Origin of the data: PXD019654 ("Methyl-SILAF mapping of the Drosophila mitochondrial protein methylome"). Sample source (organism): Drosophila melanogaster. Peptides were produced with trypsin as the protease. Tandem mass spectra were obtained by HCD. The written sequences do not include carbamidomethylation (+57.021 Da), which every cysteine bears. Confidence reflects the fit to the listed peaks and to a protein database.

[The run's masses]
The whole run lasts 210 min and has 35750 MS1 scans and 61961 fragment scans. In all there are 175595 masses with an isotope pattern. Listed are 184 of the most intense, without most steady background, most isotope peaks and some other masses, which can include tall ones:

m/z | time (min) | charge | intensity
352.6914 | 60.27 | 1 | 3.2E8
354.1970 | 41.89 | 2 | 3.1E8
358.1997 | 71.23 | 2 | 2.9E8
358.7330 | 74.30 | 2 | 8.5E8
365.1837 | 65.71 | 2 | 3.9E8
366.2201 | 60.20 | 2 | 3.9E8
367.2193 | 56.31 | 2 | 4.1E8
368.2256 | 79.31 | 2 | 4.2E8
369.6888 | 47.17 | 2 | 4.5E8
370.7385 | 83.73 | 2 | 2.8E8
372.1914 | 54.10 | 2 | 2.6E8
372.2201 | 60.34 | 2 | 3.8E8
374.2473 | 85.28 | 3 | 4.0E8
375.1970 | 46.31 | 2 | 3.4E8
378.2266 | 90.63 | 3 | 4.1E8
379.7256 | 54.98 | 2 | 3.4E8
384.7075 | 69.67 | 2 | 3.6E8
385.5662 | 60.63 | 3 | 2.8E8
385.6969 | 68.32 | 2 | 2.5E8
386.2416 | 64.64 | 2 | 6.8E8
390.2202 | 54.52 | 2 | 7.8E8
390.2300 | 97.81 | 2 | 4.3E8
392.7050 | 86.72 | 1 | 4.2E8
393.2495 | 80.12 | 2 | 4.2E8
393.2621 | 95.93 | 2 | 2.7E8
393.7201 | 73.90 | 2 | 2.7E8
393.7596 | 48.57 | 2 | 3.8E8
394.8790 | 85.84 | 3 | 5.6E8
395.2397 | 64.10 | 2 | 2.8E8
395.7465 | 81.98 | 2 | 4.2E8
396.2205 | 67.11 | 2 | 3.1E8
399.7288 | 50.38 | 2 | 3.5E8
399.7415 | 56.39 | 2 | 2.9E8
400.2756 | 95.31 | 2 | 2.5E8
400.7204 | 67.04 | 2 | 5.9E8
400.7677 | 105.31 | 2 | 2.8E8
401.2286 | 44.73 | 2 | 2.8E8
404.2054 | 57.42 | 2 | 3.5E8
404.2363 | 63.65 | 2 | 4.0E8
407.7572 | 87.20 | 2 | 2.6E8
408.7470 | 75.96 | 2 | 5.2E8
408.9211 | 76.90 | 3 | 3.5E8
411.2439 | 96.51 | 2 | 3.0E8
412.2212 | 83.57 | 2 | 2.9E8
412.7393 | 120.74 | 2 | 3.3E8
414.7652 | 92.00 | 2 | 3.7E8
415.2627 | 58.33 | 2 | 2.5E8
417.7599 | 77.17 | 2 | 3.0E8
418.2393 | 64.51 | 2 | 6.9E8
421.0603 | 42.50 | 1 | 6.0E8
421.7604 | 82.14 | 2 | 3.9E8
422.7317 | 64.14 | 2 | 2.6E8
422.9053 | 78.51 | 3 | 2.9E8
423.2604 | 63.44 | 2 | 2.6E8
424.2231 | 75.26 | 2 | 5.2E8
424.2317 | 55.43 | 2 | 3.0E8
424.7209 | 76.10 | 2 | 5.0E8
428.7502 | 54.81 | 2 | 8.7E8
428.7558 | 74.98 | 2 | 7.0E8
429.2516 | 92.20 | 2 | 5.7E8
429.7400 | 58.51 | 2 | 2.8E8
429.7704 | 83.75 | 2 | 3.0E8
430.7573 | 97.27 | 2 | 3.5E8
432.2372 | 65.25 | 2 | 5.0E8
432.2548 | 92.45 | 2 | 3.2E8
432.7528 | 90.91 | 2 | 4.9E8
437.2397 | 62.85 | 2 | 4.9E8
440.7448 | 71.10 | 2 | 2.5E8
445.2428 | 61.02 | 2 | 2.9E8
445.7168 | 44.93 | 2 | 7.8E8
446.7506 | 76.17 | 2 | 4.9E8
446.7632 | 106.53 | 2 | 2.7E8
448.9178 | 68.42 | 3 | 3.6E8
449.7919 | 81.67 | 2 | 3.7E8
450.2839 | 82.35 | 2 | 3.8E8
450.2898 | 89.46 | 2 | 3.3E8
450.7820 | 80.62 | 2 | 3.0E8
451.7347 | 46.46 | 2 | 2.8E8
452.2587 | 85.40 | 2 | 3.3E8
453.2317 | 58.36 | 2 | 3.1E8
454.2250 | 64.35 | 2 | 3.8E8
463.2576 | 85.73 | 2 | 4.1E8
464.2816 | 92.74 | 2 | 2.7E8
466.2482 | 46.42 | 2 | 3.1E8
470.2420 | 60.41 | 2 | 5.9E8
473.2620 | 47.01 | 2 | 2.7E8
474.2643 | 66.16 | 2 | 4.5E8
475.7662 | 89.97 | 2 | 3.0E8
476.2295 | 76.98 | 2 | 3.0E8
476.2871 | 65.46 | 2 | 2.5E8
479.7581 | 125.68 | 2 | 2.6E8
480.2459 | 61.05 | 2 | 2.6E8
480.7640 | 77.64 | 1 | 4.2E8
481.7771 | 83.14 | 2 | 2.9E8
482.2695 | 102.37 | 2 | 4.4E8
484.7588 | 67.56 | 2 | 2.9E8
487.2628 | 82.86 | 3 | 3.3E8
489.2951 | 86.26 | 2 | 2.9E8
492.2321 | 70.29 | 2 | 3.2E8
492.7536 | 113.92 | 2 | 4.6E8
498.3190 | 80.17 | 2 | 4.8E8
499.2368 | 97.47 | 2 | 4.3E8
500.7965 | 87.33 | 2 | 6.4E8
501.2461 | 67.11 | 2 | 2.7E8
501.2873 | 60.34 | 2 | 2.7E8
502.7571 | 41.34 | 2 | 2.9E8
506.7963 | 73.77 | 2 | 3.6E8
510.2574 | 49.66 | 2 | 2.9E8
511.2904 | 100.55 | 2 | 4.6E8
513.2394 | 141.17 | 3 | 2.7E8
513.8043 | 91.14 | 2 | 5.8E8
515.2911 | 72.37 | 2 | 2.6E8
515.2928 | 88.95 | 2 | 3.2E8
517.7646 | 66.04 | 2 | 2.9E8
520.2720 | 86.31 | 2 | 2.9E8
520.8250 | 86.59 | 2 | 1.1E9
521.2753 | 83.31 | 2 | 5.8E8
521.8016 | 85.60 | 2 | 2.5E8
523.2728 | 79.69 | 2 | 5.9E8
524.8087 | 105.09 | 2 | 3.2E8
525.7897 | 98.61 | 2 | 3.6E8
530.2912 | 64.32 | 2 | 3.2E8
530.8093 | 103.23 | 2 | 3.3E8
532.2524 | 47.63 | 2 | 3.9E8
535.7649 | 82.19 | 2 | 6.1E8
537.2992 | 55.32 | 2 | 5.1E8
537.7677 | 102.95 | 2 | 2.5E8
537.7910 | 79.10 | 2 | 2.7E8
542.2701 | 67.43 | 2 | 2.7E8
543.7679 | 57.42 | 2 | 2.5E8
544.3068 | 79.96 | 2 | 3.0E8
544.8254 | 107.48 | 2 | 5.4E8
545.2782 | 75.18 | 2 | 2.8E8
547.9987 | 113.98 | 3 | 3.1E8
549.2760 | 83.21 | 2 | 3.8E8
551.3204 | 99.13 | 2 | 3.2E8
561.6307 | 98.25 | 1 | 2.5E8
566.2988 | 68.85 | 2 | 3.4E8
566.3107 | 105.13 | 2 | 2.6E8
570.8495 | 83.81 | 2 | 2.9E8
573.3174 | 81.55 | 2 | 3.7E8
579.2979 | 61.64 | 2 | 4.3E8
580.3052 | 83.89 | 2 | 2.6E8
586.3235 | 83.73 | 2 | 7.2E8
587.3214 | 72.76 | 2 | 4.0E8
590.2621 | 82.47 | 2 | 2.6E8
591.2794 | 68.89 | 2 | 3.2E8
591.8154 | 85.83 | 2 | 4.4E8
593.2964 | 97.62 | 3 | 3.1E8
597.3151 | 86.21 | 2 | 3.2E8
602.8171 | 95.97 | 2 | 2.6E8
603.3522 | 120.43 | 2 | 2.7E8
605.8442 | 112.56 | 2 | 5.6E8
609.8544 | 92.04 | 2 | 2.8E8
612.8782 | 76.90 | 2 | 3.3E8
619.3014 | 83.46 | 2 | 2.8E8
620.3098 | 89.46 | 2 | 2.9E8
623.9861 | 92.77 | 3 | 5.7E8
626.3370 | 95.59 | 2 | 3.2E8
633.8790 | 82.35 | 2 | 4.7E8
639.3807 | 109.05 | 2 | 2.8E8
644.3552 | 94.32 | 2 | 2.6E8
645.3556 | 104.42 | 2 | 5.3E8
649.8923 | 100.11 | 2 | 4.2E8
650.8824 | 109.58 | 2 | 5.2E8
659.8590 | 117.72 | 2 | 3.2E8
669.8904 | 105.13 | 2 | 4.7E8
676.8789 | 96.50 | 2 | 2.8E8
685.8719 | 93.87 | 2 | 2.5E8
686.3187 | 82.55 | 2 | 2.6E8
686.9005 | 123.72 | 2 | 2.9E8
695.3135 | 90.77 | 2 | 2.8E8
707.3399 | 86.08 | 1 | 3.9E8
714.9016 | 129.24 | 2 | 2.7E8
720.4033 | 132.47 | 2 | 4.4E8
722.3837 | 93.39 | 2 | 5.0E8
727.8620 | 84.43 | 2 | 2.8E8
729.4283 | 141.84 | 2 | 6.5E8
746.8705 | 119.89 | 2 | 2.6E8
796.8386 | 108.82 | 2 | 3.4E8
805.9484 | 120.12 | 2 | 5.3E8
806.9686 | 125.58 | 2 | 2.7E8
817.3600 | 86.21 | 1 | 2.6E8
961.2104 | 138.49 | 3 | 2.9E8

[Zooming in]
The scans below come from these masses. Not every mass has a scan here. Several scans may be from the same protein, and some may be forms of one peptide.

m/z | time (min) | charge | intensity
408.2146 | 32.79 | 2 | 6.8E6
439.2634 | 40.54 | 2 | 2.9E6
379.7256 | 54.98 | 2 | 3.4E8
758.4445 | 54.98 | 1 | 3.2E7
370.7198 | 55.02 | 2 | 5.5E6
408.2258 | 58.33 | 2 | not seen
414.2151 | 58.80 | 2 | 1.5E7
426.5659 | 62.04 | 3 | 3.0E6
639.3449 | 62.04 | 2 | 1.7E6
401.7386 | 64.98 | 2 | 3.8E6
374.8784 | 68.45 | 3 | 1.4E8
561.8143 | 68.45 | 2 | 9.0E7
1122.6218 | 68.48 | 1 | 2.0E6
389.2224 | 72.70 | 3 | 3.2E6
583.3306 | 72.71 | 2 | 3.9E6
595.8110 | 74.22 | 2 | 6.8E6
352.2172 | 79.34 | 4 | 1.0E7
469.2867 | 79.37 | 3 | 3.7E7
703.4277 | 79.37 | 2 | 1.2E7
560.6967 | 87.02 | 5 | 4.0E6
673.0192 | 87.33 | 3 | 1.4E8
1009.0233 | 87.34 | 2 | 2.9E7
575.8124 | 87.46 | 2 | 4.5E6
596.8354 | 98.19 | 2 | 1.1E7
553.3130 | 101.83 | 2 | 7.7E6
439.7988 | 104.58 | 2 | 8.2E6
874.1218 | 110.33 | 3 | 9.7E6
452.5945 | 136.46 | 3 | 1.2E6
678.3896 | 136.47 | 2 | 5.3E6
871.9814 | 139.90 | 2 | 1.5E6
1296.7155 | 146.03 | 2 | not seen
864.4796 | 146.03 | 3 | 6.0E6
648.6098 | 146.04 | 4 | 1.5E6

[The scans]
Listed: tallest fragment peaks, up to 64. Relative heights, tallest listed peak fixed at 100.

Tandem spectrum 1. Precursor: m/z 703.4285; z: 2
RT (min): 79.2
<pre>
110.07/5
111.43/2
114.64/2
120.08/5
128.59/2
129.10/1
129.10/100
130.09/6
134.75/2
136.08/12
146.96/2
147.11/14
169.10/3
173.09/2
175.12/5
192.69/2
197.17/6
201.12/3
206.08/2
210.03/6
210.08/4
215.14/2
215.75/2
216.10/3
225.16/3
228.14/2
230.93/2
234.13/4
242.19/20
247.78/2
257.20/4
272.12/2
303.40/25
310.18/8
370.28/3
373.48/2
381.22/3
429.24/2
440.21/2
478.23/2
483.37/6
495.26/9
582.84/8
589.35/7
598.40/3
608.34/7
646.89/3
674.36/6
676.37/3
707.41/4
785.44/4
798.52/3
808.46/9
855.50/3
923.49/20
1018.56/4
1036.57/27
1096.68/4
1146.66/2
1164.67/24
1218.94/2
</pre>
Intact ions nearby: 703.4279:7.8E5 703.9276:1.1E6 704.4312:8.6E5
Peak assignments:
| m/z | ion |
|---|---|
| 147.11 | y1 +K |
| 310.18 | y2 +Y |
| 381.22 | y3 +A |
| 495.26 | y4 +N |
| 608.34 | y5 +I |
| 707.41 | y6 +V |
| 808.46 | y7 +T |
| 923.49 | y8 +D |
| 1036.57 | y9 +L |
| 1164.67 | y10 +K |
| 582.84 | y10 2+ |
| 646.89 | y11 2+ +K |
| 242.19 | b2 +LK |
| 370.28 | b3 +K |
| 483.37 | b4 +L |
| 598.40 | b5 +D |
| 798.52 | b7 +TV |
| 1096.68 | b10 +INA |
| 129.10 | y1-H2O |
| 130.09 | y1-NH3 |
| 478.23 | y4-NH3 |
| 1018.56 | y9-H2O |
| 1146.66 | y10-H2O |
| 225.16 | b2-NH3 |
| 201.12 | TV internal |
| 228.14 | IN internal |
| 257.20 | KK internal |
| 429.24 | LDTV internal |
| 136.08 | Imm-Y |
Candidate peptides:
1. LKKLDTVINAYK 0.99
Protein: ATP synthase subunit O, mitochondrial (ATPsynO, Q24439)

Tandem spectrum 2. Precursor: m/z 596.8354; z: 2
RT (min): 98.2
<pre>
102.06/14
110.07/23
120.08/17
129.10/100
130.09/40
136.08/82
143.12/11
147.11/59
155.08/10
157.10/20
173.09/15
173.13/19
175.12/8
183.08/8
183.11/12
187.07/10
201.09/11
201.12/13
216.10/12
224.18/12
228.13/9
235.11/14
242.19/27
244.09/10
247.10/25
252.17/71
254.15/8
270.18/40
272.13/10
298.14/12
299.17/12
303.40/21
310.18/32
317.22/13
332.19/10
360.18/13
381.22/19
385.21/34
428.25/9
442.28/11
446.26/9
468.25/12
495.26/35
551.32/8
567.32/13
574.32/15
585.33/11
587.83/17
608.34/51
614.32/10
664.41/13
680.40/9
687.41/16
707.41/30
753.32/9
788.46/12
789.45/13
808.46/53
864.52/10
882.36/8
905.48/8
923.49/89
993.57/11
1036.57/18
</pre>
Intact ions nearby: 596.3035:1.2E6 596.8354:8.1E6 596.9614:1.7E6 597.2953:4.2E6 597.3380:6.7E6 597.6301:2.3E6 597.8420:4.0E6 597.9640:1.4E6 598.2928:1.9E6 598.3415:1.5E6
Relative to scan 1, this peptide measures about 213.19 Da lighter. Shared peaks include that scan's y2, y3, y4, y5, y6, y7, y8 and y9. Shifted by that mass: scan 1's b3 to 157.10 (b1 here), b4 to 270.18 (b2 here), b5 to 385.21 (b3 here), b7 to 585.33 (b5 here).
Peak assignments:
| m/z | ion |
|---|---|
| 147.11 | y1 +K |
| 310.18 | y2 +Y |
| 381.22 | y3 +A |
| 495.26 | y4 +N |
| 608.34 | y5 +I |
| 707.41 | y6 +V |
| 808.46 | y7 +T |
| 923.49 | y8 +D |
| 1036.57 | y9 +L |
| 157.10 | b1 +(fo)-K |
| 270.18 | b2 +L |
| 385.21 | b3 +D |
| 585.33 | b5 +TV |
| 130.09 | y1-NH3 |
| 905.48 | y8-H2O |
| 252.17 | b2-H2O |
| 468.25 | b4-H2O |
| 567.32 | b5-H2O |
| 680.40 | b6-H2O |
| 129.10 | a1 |
| 242.19 | a2 |
| 587.83 | precursor-H2O 2+ |
| 173.13 | TV-CO internal |
| 183.11 | TV-H2O internal |
| 201.12 | TV internal |
| 228.13 | IN internal |
| 235.11 | AY internal |
| 299.17 | INA internal |
| 428.25 | TVIN internal |
| 136.08 | Imm-Y |
Candidate peptides:
1. (fo)-KLDTVINAYK 0.85
2. K(fo)LDTVINAYK 0.05
Protein: ATP synthase subunit O, mitochondrial (ATPsynO, Q24439)

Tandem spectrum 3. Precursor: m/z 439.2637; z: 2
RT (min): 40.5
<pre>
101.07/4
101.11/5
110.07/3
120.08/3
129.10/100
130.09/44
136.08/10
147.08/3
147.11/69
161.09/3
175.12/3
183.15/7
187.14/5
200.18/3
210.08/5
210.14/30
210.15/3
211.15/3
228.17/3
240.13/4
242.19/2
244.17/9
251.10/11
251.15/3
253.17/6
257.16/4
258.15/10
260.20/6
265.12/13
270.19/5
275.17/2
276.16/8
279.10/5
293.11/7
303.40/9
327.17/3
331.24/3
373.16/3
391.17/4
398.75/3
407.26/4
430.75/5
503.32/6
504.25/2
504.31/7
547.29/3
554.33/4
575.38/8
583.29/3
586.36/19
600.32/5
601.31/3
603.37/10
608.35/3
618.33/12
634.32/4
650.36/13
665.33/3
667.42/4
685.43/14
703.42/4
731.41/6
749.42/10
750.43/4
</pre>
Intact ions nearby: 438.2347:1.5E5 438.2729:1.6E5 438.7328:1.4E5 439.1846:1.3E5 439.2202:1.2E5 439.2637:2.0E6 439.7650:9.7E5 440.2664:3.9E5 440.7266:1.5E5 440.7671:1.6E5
Peak assignments:
| m/z | ion |
|---|---|
| 147.11 | y1 +K |
| 260.20 | y2 +L |
| 331.24 | y3 +A |
| 503.32 | y5 +AT |
| 650.36 | y6 +M(ox) |
| 228.17 | b2 +KV |
| 547.29 | b5 +M(ox)AT |
| 618.33 | b6 +A |
| 731.41 | b7 +L |
| 129.10 | y1-H2O |
| 130.09 | y1-NH3 |
| 242.19 | y2-H2O |
| 586.36 | y6-CH4SO |
| 685.43 | y7-CH4SO |
| 211.15 | b2-NH3 |
| 554.33 | b6-CH4SO |
| 600.32 | b6-H2O |
| 601.31 | b6-NH3 |
| 667.42 | b7-CH4SO |
| 101.11 | a1 |
| 200.18 | a2 |
| 703.42 | a7 |
| 407.26 | precursor-CH4SO 2+ |
| 430.75 | precursor-NH3 2+ |
| 391.17 | M(ox)ATA internal |
Candidate peptides:
1. KVM(ox)ATALK 0.99
Protein: ATP synthase subunit O, mitochondrial (ATPsynO, Q24439)

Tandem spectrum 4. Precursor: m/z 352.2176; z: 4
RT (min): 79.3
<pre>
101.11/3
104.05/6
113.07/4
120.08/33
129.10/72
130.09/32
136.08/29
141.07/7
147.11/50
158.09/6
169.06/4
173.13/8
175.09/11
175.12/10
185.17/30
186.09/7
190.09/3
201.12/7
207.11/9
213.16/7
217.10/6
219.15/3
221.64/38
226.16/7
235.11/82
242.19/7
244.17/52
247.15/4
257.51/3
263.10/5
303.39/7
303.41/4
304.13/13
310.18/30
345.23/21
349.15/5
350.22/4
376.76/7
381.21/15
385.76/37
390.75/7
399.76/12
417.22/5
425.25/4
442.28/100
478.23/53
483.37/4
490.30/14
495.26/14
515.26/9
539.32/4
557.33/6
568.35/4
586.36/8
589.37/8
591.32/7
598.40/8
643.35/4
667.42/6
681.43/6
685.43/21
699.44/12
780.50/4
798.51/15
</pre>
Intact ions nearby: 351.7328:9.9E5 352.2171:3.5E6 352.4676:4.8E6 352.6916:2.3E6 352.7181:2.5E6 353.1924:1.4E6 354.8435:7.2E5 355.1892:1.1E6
Same neutral mass as scan 1, in a different charge state and at about the same time. Shared peaks include that scan's b2, b4, b5, b7, y1, y2, y3 and y4.
Peak assignments:
| m/z | ion |
|---|---|
| 147.11 | y1 +K |
| 310.18 | y2 +Y |
| 381.21 | y3 +A |
| 495.26 | y4 +N |
| 242.19 | b2 +LK |
| 483.37 | b4 +KL |
| 598.40 | b5 +D |
| 699.44 | b6 +T |
| 350.22 | b6 2+ |
| 798.51 | b7 +V |
| 399.76 | b7 2+ |
| 129.10 | y1-H2O |
| 130.09 | y1-NH3 |
| 478.23 | y4-NH3 |
| 591.32 | y5-NH3 |
| 681.43 | b6-H2O |
| 780.50 | b7-H2O |
| 390.75 | b7-H2O 2+ |
| 349.15 | NAY internal |
| 101.11 | Imm-K |
| 136.08 | Imm-Y |
Candidate peptides:
1. LKKLDTVINAYK 0.99
Protein: ATP synthase subunit O, mitochondrial (ATPsynO, Q24439)

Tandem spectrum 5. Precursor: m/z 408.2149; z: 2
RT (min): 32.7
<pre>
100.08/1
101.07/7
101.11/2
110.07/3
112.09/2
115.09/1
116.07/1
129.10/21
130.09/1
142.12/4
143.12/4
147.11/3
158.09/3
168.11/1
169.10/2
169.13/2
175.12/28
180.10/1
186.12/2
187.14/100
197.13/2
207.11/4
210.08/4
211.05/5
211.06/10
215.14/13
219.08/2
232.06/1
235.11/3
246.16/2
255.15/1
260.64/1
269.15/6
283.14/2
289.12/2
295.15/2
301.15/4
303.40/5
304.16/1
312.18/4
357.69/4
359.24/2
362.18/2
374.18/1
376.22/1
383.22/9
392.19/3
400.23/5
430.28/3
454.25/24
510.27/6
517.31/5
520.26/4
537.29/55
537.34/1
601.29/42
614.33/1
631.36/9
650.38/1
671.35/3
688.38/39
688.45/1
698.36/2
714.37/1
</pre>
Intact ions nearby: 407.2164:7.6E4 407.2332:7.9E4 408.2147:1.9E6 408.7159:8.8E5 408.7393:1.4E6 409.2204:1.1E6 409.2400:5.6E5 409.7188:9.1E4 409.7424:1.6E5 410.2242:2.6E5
Peak assignments:
| m/z | ion |
|---|---|
| 175.12 | y1 +R |
| 312.18 | y2 +H |
| 383.22 | y3 +A |
| 454.25 | y4 +A |
| 601.29 | y5 +M(ox) |
| 301.15 | y5 2+ |
| 714.37 | y6 +I |
| 357.69 | y6 2+ |
| 215.14 | b2 +TI |
| 362.18 | b3 +M(ox) |
| 158.09 | y1-NH3 |
| 295.15 | y2-NH3 |
| 537.29 | y5-CH4SO |
| 269.15 | y5-CH4SO 2+ |
| 650.38 | y6-CH4SO |
| 197.13 | b2-H2O |
| 187.14 | a2 |
| 376.22 | precursor-CH4SO 2+ |
| 219.08 | M(ox)A internal |
| 110.07 | Imm-H |
| 112.09 | Imm-R-NH3 |
Candidate peptides:
1. TIM(ox)AAHR 0.99
Protein: ATP synthase subunit O, mitochondrial (ATPsynO, Q24439)

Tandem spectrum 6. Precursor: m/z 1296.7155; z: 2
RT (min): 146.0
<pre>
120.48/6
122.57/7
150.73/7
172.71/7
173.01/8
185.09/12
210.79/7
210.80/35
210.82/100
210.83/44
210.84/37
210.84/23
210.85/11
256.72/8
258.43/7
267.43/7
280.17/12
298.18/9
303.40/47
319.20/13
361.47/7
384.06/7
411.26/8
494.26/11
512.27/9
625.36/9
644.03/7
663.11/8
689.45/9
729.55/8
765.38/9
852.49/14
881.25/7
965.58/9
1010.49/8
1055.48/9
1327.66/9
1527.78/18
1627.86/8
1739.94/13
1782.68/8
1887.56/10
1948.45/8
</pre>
Peak assignments:
| m/z | ion |
|---|---|
| 319.20 | y3 +ATK |
| 765.38 | y7 |
| 1327.66 | y12 |
| 1527.78 | y14 +SI |
| 1739.94 | y16 +IV |
| 512.27 | b5 |
| 625.36 | b6 +I |
| 852.49 | b9 +GGL |
| 965.58 | b10 +I |
| 1010.49 | y9-NH3 |
| 494.26 | b5-H2O |
Candidate peptides:
1. VDPSIIGGLIVSIGDKYVDMSIATK selected as M+1 0.90
Protein: ATP synthase subunit O, mitochondrial (ATPsynO, Q24439)

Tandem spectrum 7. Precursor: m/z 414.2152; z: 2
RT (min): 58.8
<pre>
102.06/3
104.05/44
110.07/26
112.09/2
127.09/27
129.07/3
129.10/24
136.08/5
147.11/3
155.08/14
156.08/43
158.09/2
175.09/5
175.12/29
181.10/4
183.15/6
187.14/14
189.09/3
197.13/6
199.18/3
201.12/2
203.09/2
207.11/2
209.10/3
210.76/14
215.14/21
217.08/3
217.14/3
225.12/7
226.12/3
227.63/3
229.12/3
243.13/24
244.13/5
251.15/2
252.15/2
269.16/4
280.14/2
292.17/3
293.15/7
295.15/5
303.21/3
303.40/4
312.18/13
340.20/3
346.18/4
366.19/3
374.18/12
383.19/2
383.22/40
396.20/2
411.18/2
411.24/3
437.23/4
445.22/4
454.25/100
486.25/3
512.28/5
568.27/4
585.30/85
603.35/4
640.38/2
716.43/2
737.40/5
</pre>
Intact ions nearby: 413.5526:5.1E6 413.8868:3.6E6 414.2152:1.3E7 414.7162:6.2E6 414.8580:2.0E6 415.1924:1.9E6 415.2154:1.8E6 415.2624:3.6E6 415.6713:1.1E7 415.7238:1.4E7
Compared with scan 5, this peptide measures about 12.00 Da heavier. Recurring here: scan 5's y1, y2, y3 and y4. Shifted by that mass: that scan's b3 to 374.18.
Peak assignments:
| m/z | ion |
|---|---|
| 175.12 | y1 +R |
| 312.18 | y2 +H |
| 383.22 | y3 +A |
| 454.25 | y4 +A |
| 227.63 | y4 2+ |
| 585.30 | y5 +M |
| 293.15 | y5 2+ |
| 243.13 | b2 +(fo)-TI |
| 374.18 | b3 +M |
| 445.22 | b4 +A |
| 158.09 | y1-NH3 |
| 295.15 | y2-NH3 |
| 366.19 | y3-NH3 |
| 437.23 | y4-NH3 |
| 568.27 | y5-NH3 |
| 225.12 | b2-H2O |
| 102.06 | a1 |
| 215.14 | a2 |
| 346.18 | a3 |
| 175.09 | MA-CO internal |
| 203.09 | MA internal |
| 209.10 | AH internal |
| 280.14 | AAH internal |
| 411.18 | MAAH internal |
| 104.05 | Imm-M |
| 110.07 | Imm-H |
| 112.09 | Imm-R-NH3 |
Candidate peptides:
1. (fo)-TIMAAHR 0.85
Protein: ATP synthase subunit O, mitochondrial (ATPsynO, Q24439)

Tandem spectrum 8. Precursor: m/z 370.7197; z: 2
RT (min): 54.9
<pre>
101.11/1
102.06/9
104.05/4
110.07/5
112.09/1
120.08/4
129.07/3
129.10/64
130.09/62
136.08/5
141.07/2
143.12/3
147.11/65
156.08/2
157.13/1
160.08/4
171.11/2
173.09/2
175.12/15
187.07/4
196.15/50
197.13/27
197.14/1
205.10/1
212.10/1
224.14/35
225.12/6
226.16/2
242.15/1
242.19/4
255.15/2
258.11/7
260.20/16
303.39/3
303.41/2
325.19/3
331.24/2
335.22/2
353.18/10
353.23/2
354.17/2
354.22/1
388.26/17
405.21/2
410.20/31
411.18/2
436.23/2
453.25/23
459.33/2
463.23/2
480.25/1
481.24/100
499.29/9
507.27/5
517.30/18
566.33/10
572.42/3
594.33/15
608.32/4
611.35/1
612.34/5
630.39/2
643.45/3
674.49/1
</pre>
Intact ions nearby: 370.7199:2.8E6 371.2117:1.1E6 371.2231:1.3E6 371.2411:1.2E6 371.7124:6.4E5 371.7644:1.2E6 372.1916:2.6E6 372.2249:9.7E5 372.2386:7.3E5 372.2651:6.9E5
Peak assignments:
| m/z | ion |
|---|---|
| 147.11 | y1 +K |
| 260.20 | y2 +L |
| 331.24 | y3 +A |
| 388.26 | y4 +G |
| 499.29 | y5 +E(-h2o) |
| 242.15 | b2 +QL |
| 353.18 | b3 +E(-h2o) |
| 410.20 | b4 +G |
| 481.24 | b5 +A |
| 594.33 | b6 +L |
| 129.10 | y1-H2O |
| 130.09 | y1-NH3 |
| 242.19 | y2-H2O |
| 224.14 | b2-H2O |
| 225.12 | b2-NH3 |
| 463.23 | b5-H2O |
| 325.19 | a3 |
| 453.25 | a5 |
| 566.33 | a6 |
| 129.07 | GA internal |
| 101.11 | Imm-K |
Candidate peptides:
1. QLE(-h2o)GALK 0.60
Protein: ATP synthase subunit O, mitochondrial (ATPsynO, Q24439), if the peptide is right

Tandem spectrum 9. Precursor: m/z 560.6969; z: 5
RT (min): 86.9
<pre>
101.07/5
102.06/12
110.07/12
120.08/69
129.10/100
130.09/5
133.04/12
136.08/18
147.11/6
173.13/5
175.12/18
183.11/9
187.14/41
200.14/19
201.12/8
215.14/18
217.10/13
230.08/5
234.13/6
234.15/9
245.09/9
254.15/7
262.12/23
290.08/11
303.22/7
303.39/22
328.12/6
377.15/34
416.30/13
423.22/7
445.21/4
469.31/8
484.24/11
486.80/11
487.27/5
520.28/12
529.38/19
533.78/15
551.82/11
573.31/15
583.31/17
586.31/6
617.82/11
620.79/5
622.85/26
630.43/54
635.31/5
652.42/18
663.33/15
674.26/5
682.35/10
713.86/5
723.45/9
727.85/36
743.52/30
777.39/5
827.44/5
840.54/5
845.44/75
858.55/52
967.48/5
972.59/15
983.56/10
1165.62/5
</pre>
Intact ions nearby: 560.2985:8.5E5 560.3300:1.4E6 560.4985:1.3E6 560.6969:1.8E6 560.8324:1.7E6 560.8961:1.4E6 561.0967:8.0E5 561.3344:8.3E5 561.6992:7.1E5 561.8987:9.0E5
Peak assignments:
| m/z | ion |
|---|---|
| 147.11 | y1 +K |
| 234.15 | y2 +S |
| 520.28 | y5 +ASQ |
| 635.31 | y6 +D |
| 845.44 | y8 +PL |
| 423.22 | y8 2+ |
| 487.27 | y9 2+ +K |
| 573.31 | y11 2+ +TA |
| 622.85 | y12 2+ +V |
| 215.14 | b2 +TI |
| 967.48 | b9 |
| 484.24 | b9 2+ |
| 533.78 | b10 2+ +V |
| 1165.62 | b11 +V |
| 583.31 | b11 2+ |
| 663.33 | b12 2+ +C |
| 727.85 | b13 2+ +E |
| 777.39 | b14 2+ +V |
| 129.10 | y1-H2O |
| 130.09 | y1-NH3 |
| 827.44 | y8-H2O |
| 187.14 | a2 |
| 101.07 | Imm-Q |
| 102.06 | Imm-E |
| 110.07 | Imm-H |
| 133.04 | Imm-C(cam) |
Candidate peptides:
1. TIMAAHRGEVVCEVVTAKPLDASQSK selected as M+2 0.99
Protein: ATP synthase subunit O, mitochondrial (ATPsynO, Q24439)

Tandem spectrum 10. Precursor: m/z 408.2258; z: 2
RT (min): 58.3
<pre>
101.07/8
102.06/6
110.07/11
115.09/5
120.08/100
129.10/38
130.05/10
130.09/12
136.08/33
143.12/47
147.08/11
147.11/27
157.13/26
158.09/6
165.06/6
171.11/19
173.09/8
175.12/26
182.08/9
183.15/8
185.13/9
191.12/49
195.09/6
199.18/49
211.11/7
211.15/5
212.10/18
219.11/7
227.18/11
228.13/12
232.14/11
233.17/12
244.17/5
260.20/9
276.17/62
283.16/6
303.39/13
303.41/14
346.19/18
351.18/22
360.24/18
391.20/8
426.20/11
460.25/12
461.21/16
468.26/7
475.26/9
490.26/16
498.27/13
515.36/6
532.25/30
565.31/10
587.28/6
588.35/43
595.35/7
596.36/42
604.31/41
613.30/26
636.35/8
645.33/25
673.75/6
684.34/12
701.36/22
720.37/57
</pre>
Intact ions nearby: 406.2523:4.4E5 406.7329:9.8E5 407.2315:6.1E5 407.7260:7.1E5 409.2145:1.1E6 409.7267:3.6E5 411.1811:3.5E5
Peak assignments:
| m/z | ion |
|---|---|
| 175.12 | y1 +R |
| 232.14 | y2 +G |
| 346.19 | y3 +N |
| 461.21 | y4 +D |
| 532.25 | y5 +A |
| 645.33 | y6 +L |
| 171.11 | b2 +GL |
| 158.09 | y1-NH3 |
| 143.12 | a2 |
Candidate peptides:
1. GLLADNGR 0.98
Protein: ATP synthase subunit O, mitochondrial (ATPsynO, Q24439)
Likely also present: LPNVDTR, 2+, precursor 407.72. Ions: b2 211.15, y2 276.17, y3 391.20, y4 490.26, y5 604.31, y6 701.36

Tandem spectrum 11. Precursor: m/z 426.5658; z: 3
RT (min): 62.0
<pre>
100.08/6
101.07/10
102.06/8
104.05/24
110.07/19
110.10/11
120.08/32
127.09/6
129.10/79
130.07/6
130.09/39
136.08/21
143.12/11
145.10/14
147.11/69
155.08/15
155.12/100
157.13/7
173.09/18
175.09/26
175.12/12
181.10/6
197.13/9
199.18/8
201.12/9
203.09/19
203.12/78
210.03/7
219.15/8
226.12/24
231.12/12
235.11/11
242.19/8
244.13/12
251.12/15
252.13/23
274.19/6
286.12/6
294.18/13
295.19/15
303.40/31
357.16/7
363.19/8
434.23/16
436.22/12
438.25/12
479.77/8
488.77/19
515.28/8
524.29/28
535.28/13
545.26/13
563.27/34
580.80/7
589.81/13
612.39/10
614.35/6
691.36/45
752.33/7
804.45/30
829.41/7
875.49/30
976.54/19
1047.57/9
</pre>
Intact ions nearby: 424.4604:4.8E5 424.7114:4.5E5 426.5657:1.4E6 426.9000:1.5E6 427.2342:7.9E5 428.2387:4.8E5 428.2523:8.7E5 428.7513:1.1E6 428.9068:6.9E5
Peak assignments:
| m/z | ion |
|---|---|
| 147.11 | y1 +K |
| 363.19 | y3 +SE |
| 434.23 | y4 +A |
| 563.27 | y5 +E |
| 691.36 | y6 +K |
| 804.45 | y7 +L |
| 875.49 | y8 +A |
| 438.25 | y8 2+ |
| 976.54 | y9 +T |
| 488.77 | y9 2+ |
| 1047.57 | y10 +A |
| 524.29 | y10 2+ |
| 589.81 | y11 2+ +M |
| 231.12 | b2 +VM |
| 129.10 | y1-H2O |
| 130.09 | y1-NH3 |
| 130.07 | y2-NH3 2+ |
| 173.09 | y3-H2O 2+ |
| 545.26 | y5-H2O |
| 479.77 | y9-H2O 2+ |
| 515.28 | y10-H2O 2+ |
| 580.80 | y11-H2O 2+ |
| 203.12 | a2 |
| 175.09 | MA-CO internal |
| 203.09 | MA internal |
| 226.12 | ATA-H2O internal |
| 242.19 | LK internal |
| 244.13 | ATA internal |
| 102.06 | Imm-E |
| 104.05 | Imm-M |
Candidate peptides:
1. VMATALKEASEK 0.99
Protein: ATP synthase subunit O, mitochondrial (ATPsynO, Q24439)

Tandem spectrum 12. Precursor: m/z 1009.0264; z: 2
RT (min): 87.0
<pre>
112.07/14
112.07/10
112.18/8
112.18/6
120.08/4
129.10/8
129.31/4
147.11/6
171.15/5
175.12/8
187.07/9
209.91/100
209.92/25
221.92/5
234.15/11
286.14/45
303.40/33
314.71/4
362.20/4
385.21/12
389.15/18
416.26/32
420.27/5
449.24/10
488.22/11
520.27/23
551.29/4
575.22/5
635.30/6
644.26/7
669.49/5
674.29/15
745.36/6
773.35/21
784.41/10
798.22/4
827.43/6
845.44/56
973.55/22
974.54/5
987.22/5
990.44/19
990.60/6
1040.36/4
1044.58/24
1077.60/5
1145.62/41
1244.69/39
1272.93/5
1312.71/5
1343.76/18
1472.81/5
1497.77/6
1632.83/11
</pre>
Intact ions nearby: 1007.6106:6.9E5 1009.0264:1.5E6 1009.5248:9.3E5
Peak assignments:
| m/z | ion |
|---|---|
| 147.11 | y1 +K |
| 234.15 | y2 +S |
| 362.20 | y3 +Q |
| 449.24 | y4 +S |
| 520.27 | y5 +A |
| 635.30 | y6 +D |
| 845.44 | y8 +PL |
| 1044.58 | y10 +AK |
| 1145.62 | y11 +T |
| 1244.69 | y12 +V |
| 1343.76 | y13 +V |
| 1472.81 | y14 +E |
| 1632.83 | y15 +C |
| 187.07 | b2 +GE |
| 286.14 | b3 +V |
| 385.21 | b4 +V |
| 674.29 | b6 +CE |
| 773.35 | b7 +V |
| 1497.77 | b14 |
| 129.10 | y1-H2O |
| 827.43 | y8-H2O |
| 745.36 | a7 |
| 389.15 | VCE internal |
| 488.22 | EVVC internal |
Candidate peptides:
1. GEVVCEVVTAKPLDASQSK 0.99
Protein: ATP synthase subunit O, mitochondrial (ATPsynO, Q24439)

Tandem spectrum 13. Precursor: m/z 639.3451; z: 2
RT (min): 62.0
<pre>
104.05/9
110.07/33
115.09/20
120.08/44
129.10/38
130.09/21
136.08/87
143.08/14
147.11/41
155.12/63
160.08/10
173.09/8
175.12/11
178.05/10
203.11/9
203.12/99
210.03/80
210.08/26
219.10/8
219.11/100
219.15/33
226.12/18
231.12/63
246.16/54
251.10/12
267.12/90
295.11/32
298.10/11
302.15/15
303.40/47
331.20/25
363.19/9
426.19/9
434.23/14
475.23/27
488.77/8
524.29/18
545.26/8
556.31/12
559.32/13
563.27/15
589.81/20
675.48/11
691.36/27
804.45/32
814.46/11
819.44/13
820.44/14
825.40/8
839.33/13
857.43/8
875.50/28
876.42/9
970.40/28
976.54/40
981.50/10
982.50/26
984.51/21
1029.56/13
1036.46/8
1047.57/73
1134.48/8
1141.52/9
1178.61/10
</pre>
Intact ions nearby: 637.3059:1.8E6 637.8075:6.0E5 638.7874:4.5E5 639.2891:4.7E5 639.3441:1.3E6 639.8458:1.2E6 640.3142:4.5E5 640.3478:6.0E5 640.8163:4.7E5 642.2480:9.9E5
The same neutral mass as scan 11, at another charge and at about the same time. The peaks in common include that scan's y5, y6, y7, y9, y9 2+, y10, y10 2+ and y11 2+.
Peak assignments:
| m/z | ion |
|---|---|
| 147.11 | y1 +K |
| 363.19 | y3 +SE |
| 434.23 | y4 +A |
| 563.27 | y5 +E |
| 691.36 | y6 +K |
| 804.45 | y7 +L |
| 976.54 | y9 +TA |
| 488.77 | y9 2+ |
| 1047.57 | y10 +A |
| 524.29 | y10 2+ |
| 1178.61 | y11 +M |
| 589.81 | y11 2+ |
| 231.12 | b2 +VM |
| 302.15 | b3 +A |
| 129.10 | y1-H2O |
| 130.09 | y1-NH3 |
| 545.26 | y5-H2O |
| 1029.56 | y10-H2O |
| 203.12 | a2 |
| 104.05 | Imm-M |
Candidate peptides:
1. VMATALKEASEK 0.99
Protein: ATP synthase subunit O, mitochondrial (ATPsynO, Q24439)

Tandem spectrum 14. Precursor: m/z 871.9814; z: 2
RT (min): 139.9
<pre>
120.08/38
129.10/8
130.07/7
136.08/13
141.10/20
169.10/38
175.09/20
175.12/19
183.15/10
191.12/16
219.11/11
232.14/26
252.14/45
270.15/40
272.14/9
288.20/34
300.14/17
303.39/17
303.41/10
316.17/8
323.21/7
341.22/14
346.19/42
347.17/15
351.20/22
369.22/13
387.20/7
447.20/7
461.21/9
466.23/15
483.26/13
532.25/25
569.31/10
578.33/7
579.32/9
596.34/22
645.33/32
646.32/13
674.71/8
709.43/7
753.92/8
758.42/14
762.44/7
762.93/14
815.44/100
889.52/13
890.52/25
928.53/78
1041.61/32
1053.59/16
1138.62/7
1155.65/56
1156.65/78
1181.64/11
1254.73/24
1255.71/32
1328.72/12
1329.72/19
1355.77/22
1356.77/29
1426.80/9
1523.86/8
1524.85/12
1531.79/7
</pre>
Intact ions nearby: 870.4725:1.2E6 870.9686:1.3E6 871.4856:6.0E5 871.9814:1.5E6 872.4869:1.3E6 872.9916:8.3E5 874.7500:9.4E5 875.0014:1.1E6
Peak assignments:
| m/z | ion |
|---|---|
| 175.12 | y1 +R |
| 232.14 | y2 +G |
| 346.19 | y3 +N |
| 461.21 | y4 +D |
| 532.25 | y5 +A |
| 645.33 | y6 +L |
| 758.42 | y7 +L |
| 815.44 | y8 +G |
| 928.53 | y9 +L |
| 1041.61 | y10 +L |
| 1155.65 | y11 +N |
| 578.33 | y11 2+ |
| 1254.73 | y12 +V |
| 1355.77 | y13 +T |
| 1426.80 | y14 +A |
| 1523.86 | y15 +P |
| 762.44 | y15 2+ |
| 219.11 | b2 +FA |
| 316.17 | b3 +P |
| 387.20 | b4 +A |
| 1138.62 | y11-NH3 |
| 753.92 | y15-NH3 2+ |
| 569.31 | b6-H2O |
| 191.12 | a2 |
| 141.10 | AP-CO internal |
| 169.10 | AP internal |
| 252.14 | PAT-H2O internal |
| 270.15 | PAT internal |
| 341.22 | NLL internal |
| 369.22 | PATV internal |
| 483.26 | PATVN internal |
| 596.34 | PATVNL internal |
| 120.08 | Imm-F |
| 762.93 | y15 2+ iso1 |
| 1356.77 | y13 iso1 |
| 1524.85 | y15 iso1 |
Candidate peptides:
1. FAPATVNLLGLLADNGR selected as M+1 0.90
Protein: ATP synthase subunit O, mitochondrial (ATPsynO, Q24439)

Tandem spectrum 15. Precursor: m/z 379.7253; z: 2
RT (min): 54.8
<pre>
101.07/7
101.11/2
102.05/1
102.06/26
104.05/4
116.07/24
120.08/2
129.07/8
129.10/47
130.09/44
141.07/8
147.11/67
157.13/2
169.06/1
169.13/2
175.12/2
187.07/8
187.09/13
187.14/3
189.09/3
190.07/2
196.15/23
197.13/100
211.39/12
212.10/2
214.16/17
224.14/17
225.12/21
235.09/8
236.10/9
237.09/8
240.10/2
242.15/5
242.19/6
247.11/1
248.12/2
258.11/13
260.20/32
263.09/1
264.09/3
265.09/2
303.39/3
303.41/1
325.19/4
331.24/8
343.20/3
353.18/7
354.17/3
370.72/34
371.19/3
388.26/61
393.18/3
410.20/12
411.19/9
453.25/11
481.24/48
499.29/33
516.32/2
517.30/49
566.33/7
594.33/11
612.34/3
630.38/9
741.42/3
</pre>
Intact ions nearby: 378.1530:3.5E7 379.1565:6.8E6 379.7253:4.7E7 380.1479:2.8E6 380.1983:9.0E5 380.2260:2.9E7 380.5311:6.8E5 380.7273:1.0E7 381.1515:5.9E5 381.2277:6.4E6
Peak assignments:
| m/z | ion |
|---|---|
| 147.11 | y1 +K |
| 260.20 | y2 +L |
| 331.24 | y3 +A |
| 388.26 | y4 +G |
| 517.30 | y5 +E |
| 630.38 | y6 +L |
| 242.15 | b2 +QL |
| 371.19 | b3 +E |
| 612.34 | b6 +GAL |
| 129.10 | y1-H2O |
| 130.09 | y1-NH3 |
| 242.19 | y2-H2O |
| 499.29 | y5-H2O |
| 224.14 | b2-H2O |
| 225.12 | b2-NH3 |
| 353.18 | b3-H2O |
| 354.17 | b3-NH3 |
| 410.20 | b4-H2O |
| 411.19 | b4-NH3 |
| 481.24 | b5-H2O |
| 594.33 | b6-H2O |
| 101.07 | a1 |
| 214.16 | a2 |
| 343.20 | a3 |
| 370.72 | precursor-H2O 2+ |
| 129.07 | GA internal |
| 169.06 | EG-H2O internal |
| 187.07 | EG internal |
| 240.10 | EGA-H2O internal |
| 258.11 | EGA internal |
| 101.11 | Imm-K |
| 102.06 | Imm-E |
Candidate peptides:
1. QLEGALK 0.98
Protein: ATP synthase subunit O, mitochondrial (ATPsynO, Q24439)

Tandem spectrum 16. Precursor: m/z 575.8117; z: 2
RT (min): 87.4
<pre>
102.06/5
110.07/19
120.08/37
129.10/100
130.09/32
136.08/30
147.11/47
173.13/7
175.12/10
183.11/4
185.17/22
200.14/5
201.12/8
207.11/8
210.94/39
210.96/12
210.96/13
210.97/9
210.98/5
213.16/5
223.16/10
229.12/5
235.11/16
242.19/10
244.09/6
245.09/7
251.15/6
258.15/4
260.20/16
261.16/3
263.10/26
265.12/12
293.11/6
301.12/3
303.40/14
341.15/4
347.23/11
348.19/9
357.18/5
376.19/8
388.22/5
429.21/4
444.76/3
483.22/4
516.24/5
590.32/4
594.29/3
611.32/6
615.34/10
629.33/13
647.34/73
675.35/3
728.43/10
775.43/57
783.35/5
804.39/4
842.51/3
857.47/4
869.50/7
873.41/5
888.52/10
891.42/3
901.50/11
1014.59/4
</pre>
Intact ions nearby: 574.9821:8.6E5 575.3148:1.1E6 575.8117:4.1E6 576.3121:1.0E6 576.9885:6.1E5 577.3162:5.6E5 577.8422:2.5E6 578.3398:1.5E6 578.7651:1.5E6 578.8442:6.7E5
Peak assignments:
| m/z | ion |
|---|---|
| 147.11 | y1 +K |
| 260.20 | y2 +L |
| 347.23 | y3 +S |
| 590.32 | y5 +NE |
| 647.34 | y6 +G |
| 775.43 | y7 +K |
| 388.22 | y7 2+ |
| 888.52 | y8 +L |
| 444.76 | y8 2+ |
| 263.10 | b2 +(fo)-SF |
| 376.19 | b3 +L |
| 675.35 | b6 +KGN |
| 804.39 | b7 +E |
| 891.42 | b8 +S |
| 129.10 | y1-H2O |
| 130.09 | y1-NH3 |
| 242.19 | y2-H2O |
| 629.33 | y6-H2O |
| 245.09 | b2-H2O |
| 873.41 | b8-H2O |
| 235.11 | a2 |
| 348.19 | a3 |
| 173.13 | SL-CO internal |
| 183.11 | SL-H2O internal |
| 201.12 | SL internal |
| 244.09 | NE internal |
| 301.12 | GNE internal |
| 429.21 | KGNE internal |
| 102.06 | Imm-E |
| 120.08 | Imm-F |
Candidate peptides:
1. (fo)-SFLKGNESLK 0.85
Protein: ATP synthase subunit O, mitochondrial (ATPsynO, Q24439)

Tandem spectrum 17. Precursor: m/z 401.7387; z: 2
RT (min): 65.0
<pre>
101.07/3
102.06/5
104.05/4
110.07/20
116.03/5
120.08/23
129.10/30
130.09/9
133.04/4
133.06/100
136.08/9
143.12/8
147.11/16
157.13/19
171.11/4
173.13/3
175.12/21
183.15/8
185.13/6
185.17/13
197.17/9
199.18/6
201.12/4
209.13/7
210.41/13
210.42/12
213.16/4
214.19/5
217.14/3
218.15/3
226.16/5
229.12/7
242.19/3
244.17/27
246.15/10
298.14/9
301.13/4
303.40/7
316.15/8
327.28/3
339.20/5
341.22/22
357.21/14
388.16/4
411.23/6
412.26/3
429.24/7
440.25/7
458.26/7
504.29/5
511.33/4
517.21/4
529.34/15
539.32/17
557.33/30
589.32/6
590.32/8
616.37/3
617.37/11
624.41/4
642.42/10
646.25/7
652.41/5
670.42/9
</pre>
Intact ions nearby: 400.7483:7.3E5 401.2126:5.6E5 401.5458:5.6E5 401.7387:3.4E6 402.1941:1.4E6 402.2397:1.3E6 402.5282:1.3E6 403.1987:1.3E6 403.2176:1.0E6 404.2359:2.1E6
Peak assignments:
| m/z | ion |
|---|---|
| 133.06 | y1 +N |
| 246.15 | y2 +I |
| 242.19 | b2 +KL |
| 357.21 | b3 +D |
| 458.26 | b4 +T |
| 557.33 | b5 +V |
| 670.42 | b6 +I |
| 116.03 | y1-NH3 |
| 229.12 | y2-NH3 |
| 429.24 | y4-NH3 |
| 339.20 | b3-H2O |
| 440.25 | b4-H2O |
| 539.32 | b5-H2O |
| 652.41 | b6-H2O |
| 214.19 | a2 |
| 529.34 | a5 |
| 642.42 | a6 |
| 298.14 | DTV-H2O internal |
| 316.15 | DTV internal |
Candidate peptides:
1. KLDTVIN 0.98
Protein: ATP synthase subunit O, mitochondrial (ATPsynO, Q24439) (or a close relative)

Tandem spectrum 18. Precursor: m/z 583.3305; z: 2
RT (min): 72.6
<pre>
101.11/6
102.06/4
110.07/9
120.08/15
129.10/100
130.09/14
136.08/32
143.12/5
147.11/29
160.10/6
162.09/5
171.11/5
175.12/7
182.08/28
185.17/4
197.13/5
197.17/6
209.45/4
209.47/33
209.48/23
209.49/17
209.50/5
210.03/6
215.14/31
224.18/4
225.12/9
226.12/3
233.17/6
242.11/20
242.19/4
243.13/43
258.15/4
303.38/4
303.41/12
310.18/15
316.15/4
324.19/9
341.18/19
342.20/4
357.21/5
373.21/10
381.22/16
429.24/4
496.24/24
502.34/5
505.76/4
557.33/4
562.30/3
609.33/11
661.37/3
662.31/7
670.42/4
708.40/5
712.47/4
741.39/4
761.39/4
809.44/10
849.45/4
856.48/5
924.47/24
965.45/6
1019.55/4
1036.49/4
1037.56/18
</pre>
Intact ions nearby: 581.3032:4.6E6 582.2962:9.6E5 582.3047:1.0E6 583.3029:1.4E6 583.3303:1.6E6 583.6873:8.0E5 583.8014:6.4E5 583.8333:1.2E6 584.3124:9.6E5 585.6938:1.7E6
Against scan 2, the neutral mass is about 27.01 Da lighter. Shared peaks include that scan's y1, y2 and y3.
Peak assignments:
| m/z | ion |
|---|---|
| 147.11 | y1 +K |
| 310.18 | y2 +Y |
| 381.22 | y3 +A |
| 496.24 | y4 +N(deam) |
| 609.33 | y5 +I |
| 708.40 | y6 +V |
| 809.44 | y7 +T |
| 924.47 | y8 +D |
| 1037.56 | y9 +L |
| 242.19 | b2 +KL |
| 357.21 | b3 +D |
| 557.33 | b5 +TV |
| 670.42 | b6 +I |
| 856.48 | b8 +N(deam)A |
| 1019.55 | b9 +Y |
| 129.10 | y1-H2O |
| 130.09 | y1-NH3 |
| 224.18 | b2-H2O |
| 101.11 | a1 |
| 316.15 | DTV internal |
| 429.24 | LDTV internal |
| 136.08 | Imm-Y |
Candidate peptides:
1. KLDTVIN(deam)AYK 0.99
Protein: ATP synthase subunit O, mitochondrial (ATPsynO, Q24439)

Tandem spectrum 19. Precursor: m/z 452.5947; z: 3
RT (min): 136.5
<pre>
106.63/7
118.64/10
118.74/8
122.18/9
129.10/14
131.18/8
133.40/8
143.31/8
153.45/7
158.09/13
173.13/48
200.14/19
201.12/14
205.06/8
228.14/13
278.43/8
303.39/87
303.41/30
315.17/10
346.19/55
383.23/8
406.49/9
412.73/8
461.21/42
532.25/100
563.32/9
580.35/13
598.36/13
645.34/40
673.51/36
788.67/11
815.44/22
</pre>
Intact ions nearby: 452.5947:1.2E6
Compared with scan 10, this peptide measures about 540.33 Da heavier. Recurring here: scan 10's y3, y4, y5 and y6.
Peak assignments:
| m/z | ion |
|---|---|
| 346.19 | y3 +NGR |
| 461.21 | y4 +D |
| 532.25 | y5 +A |
| 645.34 | y6 +L |
| 815.44 | y8 +GL |
| 201.12 | b2 +TV |
| 315.17 | b3 +N |
| 598.36 | b6 +LLG |
| 158.09 | y1-NH3 |
| 580.35 | b6-H2O |
| 173.13 | a2 |
| 200.14 | NL-CO internal |
| 228.14 | NL internal |
Candidate peptides:
1. TVNLLGLLADNGR 0.99
Protein: ATP synthase subunit O, mitochondrial (ATPsynO, Q24439)

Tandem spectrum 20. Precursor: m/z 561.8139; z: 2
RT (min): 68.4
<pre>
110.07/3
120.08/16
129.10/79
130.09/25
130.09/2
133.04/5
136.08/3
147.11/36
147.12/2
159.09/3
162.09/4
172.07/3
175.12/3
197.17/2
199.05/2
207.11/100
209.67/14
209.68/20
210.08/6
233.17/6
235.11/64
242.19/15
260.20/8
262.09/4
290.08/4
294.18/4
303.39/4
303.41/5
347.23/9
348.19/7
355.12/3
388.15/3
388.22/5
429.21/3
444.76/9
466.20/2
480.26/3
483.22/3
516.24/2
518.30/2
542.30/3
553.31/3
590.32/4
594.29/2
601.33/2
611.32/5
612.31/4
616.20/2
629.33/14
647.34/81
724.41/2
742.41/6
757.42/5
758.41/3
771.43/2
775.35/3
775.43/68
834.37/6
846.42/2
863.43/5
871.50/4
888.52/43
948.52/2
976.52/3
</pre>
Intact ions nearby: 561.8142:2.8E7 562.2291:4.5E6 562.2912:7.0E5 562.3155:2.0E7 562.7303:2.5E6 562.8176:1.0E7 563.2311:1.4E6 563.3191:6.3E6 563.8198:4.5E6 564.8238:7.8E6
Relative to scan 16, this peptide measures about 28.00 Da lighter. The peaks in common include that scan's y1, y2, y3, y5, y7, y7 2+, y8 and y8 2+. Moved by the same mass: that scan's b2 to 235.11, b3 to 348.19, b8 to 863.43.
Peak assignments:
| m/z | ion |
|---|---|
| 147.11 | y1 +K |
| 260.20 | y2 +L |
| 347.23 | y3 +S |
| 590.32 | y5 +NE |
| 775.43 | y7 +KG |
| 388.22 | y7 2+ |
| 888.52 | y8 +L |
| 444.76 | y8 2+ |
| 518.30 | y9 2+ +F |
| 235.11 | b2 +SF |
| 348.19 | b3 +L |
| 863.43 | b8 |
| 976.52 | b9 +L |
| 129.10 | y1-H2O |
| 130.09 | y1-NH3 |
| 242.19 | y2-H2O |
| 757.42 | y7-H2O |
| 758.41 | y7-NH3 |
| 207.11 | a2 |
| 948.52 | a9 |
| 172.07 | GN internal |
| 388.15 | GNES internal |
| 429.21 | KGNE internal |
| 120.08 | Imm-F |
Candidate peptides:
1. SFLKGNESLK 0.99
Protein: ATP synthase subunit O, mitochondrial (ATPsynO, Q24439)

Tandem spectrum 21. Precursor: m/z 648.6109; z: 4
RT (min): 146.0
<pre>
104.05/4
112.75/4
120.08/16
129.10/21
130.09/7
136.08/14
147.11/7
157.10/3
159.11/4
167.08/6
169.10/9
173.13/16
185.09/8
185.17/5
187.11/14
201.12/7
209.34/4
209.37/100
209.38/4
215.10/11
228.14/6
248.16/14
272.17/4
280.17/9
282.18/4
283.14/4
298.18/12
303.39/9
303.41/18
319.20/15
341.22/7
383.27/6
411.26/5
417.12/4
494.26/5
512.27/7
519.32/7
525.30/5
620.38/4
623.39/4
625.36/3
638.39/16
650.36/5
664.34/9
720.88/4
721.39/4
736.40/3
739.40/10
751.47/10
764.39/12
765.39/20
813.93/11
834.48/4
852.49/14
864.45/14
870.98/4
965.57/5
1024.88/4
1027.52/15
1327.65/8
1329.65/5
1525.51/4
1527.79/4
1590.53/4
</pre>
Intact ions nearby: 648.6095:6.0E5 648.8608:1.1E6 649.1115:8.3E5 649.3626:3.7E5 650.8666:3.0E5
Peak assignments:
| m/z | ion |
|---|---|
| 147.11 | y1 +K |
| 248.16 | y2 +T |
| 319.20 | y3 +A |
| 519.32 | y5 +SI |
| 650.36 | y6 +M |
| 765.39 | y7 +D |
| 864.45 | y8 +V |
| 1027.52 | y9 +Y |
| 1327.65 | y12 +GDK |
| 664.34 | y12 2+ |
| 720.88 | y13 2+ +I |
| 1527.79 | y14 +S |
| 764.39 | y14 2+ |
| 813.93 | y15 2+ +V |
| 215.10 | b2 +VD |
| 512.27 | b5 +PSI |
| 625.36 | b6 +I |
| 739.40 | b8 +GG |
| 852.49 | b9 +L |
| 965.57 | b10 +I |
| 129.10 | y1-H2O |
| 130.09 | y1-NH3 |
| 494.26 | b5-H2O |
| 721.39 | b8-H2O |
| 834.48 | b9-H2O |
| 187.11 | a2 |
| 157.10 | PS-CO internal |
| 167.08 | PS-H2O internal |
| 173.13 | SI-CO internal |
| 185.09 | PS internal |
| 201.12 | SI internal |
| 228.14 | IGG internal |
| 280.17 | PSI-H2O internal |
| 298.18 | PSI internal |
| 341.22 | IIGG internal |
| 383.27 | GLIV internal |
| 411.26 | PSII internal |
| 525.30 | PSIIGG internal |
| 104.05 | Imm-M |
| 136.08 | Imm-Y |
Candidate peptides:
1. VDPSIIGGLIVSIGDKYVDMSIATK 0.99
Protein: ATP synthase subunit O, mitochondrial (ATPsynO, Q24439)

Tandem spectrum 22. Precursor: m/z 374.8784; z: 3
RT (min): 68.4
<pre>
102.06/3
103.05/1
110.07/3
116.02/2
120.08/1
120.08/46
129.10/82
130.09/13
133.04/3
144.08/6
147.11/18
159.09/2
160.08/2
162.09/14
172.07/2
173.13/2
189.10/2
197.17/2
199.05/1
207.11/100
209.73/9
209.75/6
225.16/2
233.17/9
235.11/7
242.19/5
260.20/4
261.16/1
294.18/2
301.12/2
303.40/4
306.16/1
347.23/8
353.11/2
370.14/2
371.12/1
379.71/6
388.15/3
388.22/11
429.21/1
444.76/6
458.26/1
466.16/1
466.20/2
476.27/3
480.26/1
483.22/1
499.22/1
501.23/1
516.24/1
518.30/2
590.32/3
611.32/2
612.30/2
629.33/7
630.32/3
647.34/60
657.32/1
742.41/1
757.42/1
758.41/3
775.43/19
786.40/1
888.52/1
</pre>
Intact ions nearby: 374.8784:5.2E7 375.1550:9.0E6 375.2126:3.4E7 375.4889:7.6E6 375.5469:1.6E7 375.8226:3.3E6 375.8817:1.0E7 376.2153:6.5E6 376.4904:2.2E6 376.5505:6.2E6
Same neutral mass as scan 20, in a different charge state and at about the same time. The peaks in common include scan 20's y2, y3, y5, y7, y7 2+, y8, y8 2+ and y9 2+.
Peak assignments:
| m/z | ion |
|---|---|
| 147.11 | y1 +K |
| 260.20 | y2 +L |
| 347.23 | y3 +S |
| 476.27 | y4 +E |
| 590.32 | y5 +N |
| 775.43 | y7 +KG |
| 388.22 | y7 2+ |
| 888.52 | y8 +L |
| 444.76 | y8 2+ |
| 518.30 | y9 2+ +F |
| 235.11 | b2 +SF |
| 129.10 | y1-H2O |
| 130.09 | y1-NH3 |
| 242.19 | y2-H2O |
| 458.26 | y4-H2O |
| 757.42 | y7-H2O |
| 758.41 | y7-NH3 |
| 379.71 | y7-NH3 2+ |
| 207.11 | a2 |
| 172.07 | GN internal |
| 233.17 | FL-CO internal |
| 261.16 | FL internal |
| 301.12 | GNE internal |
| 388.15 | GNES internal |
| 429.21 | KGNE internal |
| 102.06 | Imm-E |
| 120.08 | Imm-F |
Candidate peptides:
1. SFLKGNESLK 0.99
Protein: ATP synthase subunit O, mitochondrial (ATPsynO, Q24439)

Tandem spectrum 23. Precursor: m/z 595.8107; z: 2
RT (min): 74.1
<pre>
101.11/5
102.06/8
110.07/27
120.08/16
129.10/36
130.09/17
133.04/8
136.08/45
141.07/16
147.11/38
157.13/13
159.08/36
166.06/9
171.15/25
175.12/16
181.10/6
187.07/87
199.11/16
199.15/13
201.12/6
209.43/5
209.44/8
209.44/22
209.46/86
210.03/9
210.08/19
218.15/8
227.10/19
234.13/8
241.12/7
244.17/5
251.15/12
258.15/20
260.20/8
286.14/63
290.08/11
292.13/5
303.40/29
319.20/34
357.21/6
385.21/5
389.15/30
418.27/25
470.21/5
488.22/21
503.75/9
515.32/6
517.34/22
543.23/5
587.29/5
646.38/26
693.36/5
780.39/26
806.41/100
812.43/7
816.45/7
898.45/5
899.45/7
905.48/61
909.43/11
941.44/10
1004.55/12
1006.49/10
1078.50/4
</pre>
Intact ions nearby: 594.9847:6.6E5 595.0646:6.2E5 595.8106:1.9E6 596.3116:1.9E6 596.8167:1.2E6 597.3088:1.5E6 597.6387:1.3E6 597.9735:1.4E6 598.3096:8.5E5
Against scan 12, the neutral mass is about 826.43 Da lighter. Recurring here: that scan's b2, b3, b4 and y1. Shifted by that mass: that scan's y10 to 218.15 (y2 here), y12 to 418.27 (y4 here), y13 to 517.34 (y5 here), y14 to 646.38 (y6 here), y15 to 806.41 (y7 here).
Peak assignments:
| m/z | ion |
|---|---|
| 147.11 | y1 +K |
| 218.15 | y2 +A |
| 319.20 | y3 +T |
| 418.27 | y4 +V |
| 517.34 | y5 +V |
| 646.38 | y6 +E |
| 806.41 | y7 +C |
| 905.48 | y8 +V |
| 1004.55 | y9 +V |
| 187.07 | b2 +GE |
| 286.14 | b3 +V |
| 385.21 | b4 +V |
| 129.10 | y1-H2O |
| 130.09 | y1-NH3 |
| 201.12 | y2-NH3 |
| 159.08 | a2 |
| 258.15 | a3 |
| 357.21 | a4 |
| 587.29 | precursor-NH3 2+ |
| 171.15 | VV-CO internal |
| 199.15 | VV internal |
| 290.08 | CE internal |
| 389.15 | VCE internal |
| 488.22 | EVVC internal |
| 101.11 | Imm-K |
| 102.06 | Imm-E |
| 133.04 | Imm-C(cam) |
Candidate peptides:
1. GEVVCEVVTAK 0.99
Protein: ATP synthase subunit O, mitochondrial (ATPsynO, Q24439)

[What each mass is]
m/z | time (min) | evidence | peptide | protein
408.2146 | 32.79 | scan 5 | TIM(ox)AAHR | ATPsynO
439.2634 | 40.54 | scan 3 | KVM(ox)ATALK | ATPsynO
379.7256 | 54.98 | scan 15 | QLEGALK | ATPsynO
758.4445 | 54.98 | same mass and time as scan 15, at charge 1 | QLEGALK | ATPsynO
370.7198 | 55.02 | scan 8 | QLE(-h2o)GALK (uncertain) | ATPsynO, if the peptide is right
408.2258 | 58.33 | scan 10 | GLLADNGR | ATPsynO
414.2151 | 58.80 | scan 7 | (fo)-TIMAAHR | ATPsynO
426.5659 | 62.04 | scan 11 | VMATALKEASEK | ATPsynO
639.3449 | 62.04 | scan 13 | VMATALKEASEK | ATPsynO
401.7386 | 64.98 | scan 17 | KLDTVIN | ATPsynO (or a close relative)
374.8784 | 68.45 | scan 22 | SFLKGNESLK | ATPsynO
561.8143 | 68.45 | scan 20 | SFLKGNESLK | ATPsynO
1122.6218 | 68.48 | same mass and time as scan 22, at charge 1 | SFLKGNESLK | ATPsynO
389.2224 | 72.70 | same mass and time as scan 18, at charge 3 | KLDTVIN(deam)AYK | ATPsynO
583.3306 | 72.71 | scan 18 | KLDTVIN(deam)AYK | ATPsynO
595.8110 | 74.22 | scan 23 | GEVVCEVVTAK | ATPsynO
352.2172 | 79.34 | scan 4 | LKKLDTVINAYK | ATPsynO
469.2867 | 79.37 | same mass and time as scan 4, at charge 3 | LKKLDTVINAYK | ATPsynO
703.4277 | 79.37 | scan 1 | LKKLDTVINAYK | ATPsynO
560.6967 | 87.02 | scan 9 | TIMAAHRGEVVCEVVTAKPLDASQSK selected as M+2 | ATPsynO
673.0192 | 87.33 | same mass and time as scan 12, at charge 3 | GEVVCEVVTAKPLDASQSK | ATPsynO
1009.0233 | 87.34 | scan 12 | GEVVCEVVTAKPLDASQSK | ATPsynO
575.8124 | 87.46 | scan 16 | (fo)-SFLKGNESLK | ATPsynO
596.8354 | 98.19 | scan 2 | (fo)-KLDTVINAYK (site uncertain) | ATPsynO
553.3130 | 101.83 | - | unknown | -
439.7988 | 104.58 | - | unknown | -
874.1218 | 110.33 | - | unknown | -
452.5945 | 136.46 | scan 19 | TVNLLGLLADNGR | ATPsynO
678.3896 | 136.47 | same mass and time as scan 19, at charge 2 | TVNLLGLLADNGR | ATPsynO
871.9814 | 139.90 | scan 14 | FAPATVNLLGLLADNGR selected as M+1 | ATPsynO
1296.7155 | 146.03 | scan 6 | VDPSIIGGLIVSIGDKYVDMSIATK selected as M+1 | ATPsynO
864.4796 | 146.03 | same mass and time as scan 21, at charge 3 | VDPSIIGGLIVSIGDKYVDMSIATK | ATPsynO
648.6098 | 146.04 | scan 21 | VDPSIIGGLIVSIGDKYVDMSIATK | ATPsynO

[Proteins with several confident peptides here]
- Scans 1, 2, 3, 4, 5, 6, 7, 9, 10, 11, 12, 13, 14, 15, 16, 17, 18, 19, 20, 21, 22 and 23: 15 peptides of ATP synthase subunit O, mitochondrial (ATPsynO, Q24439). These scans cover residues 82-94, 97-168 and 173-197 of its 209 residues. 1 of the peptides could also come from a close relative. Scan 8 may belong here too.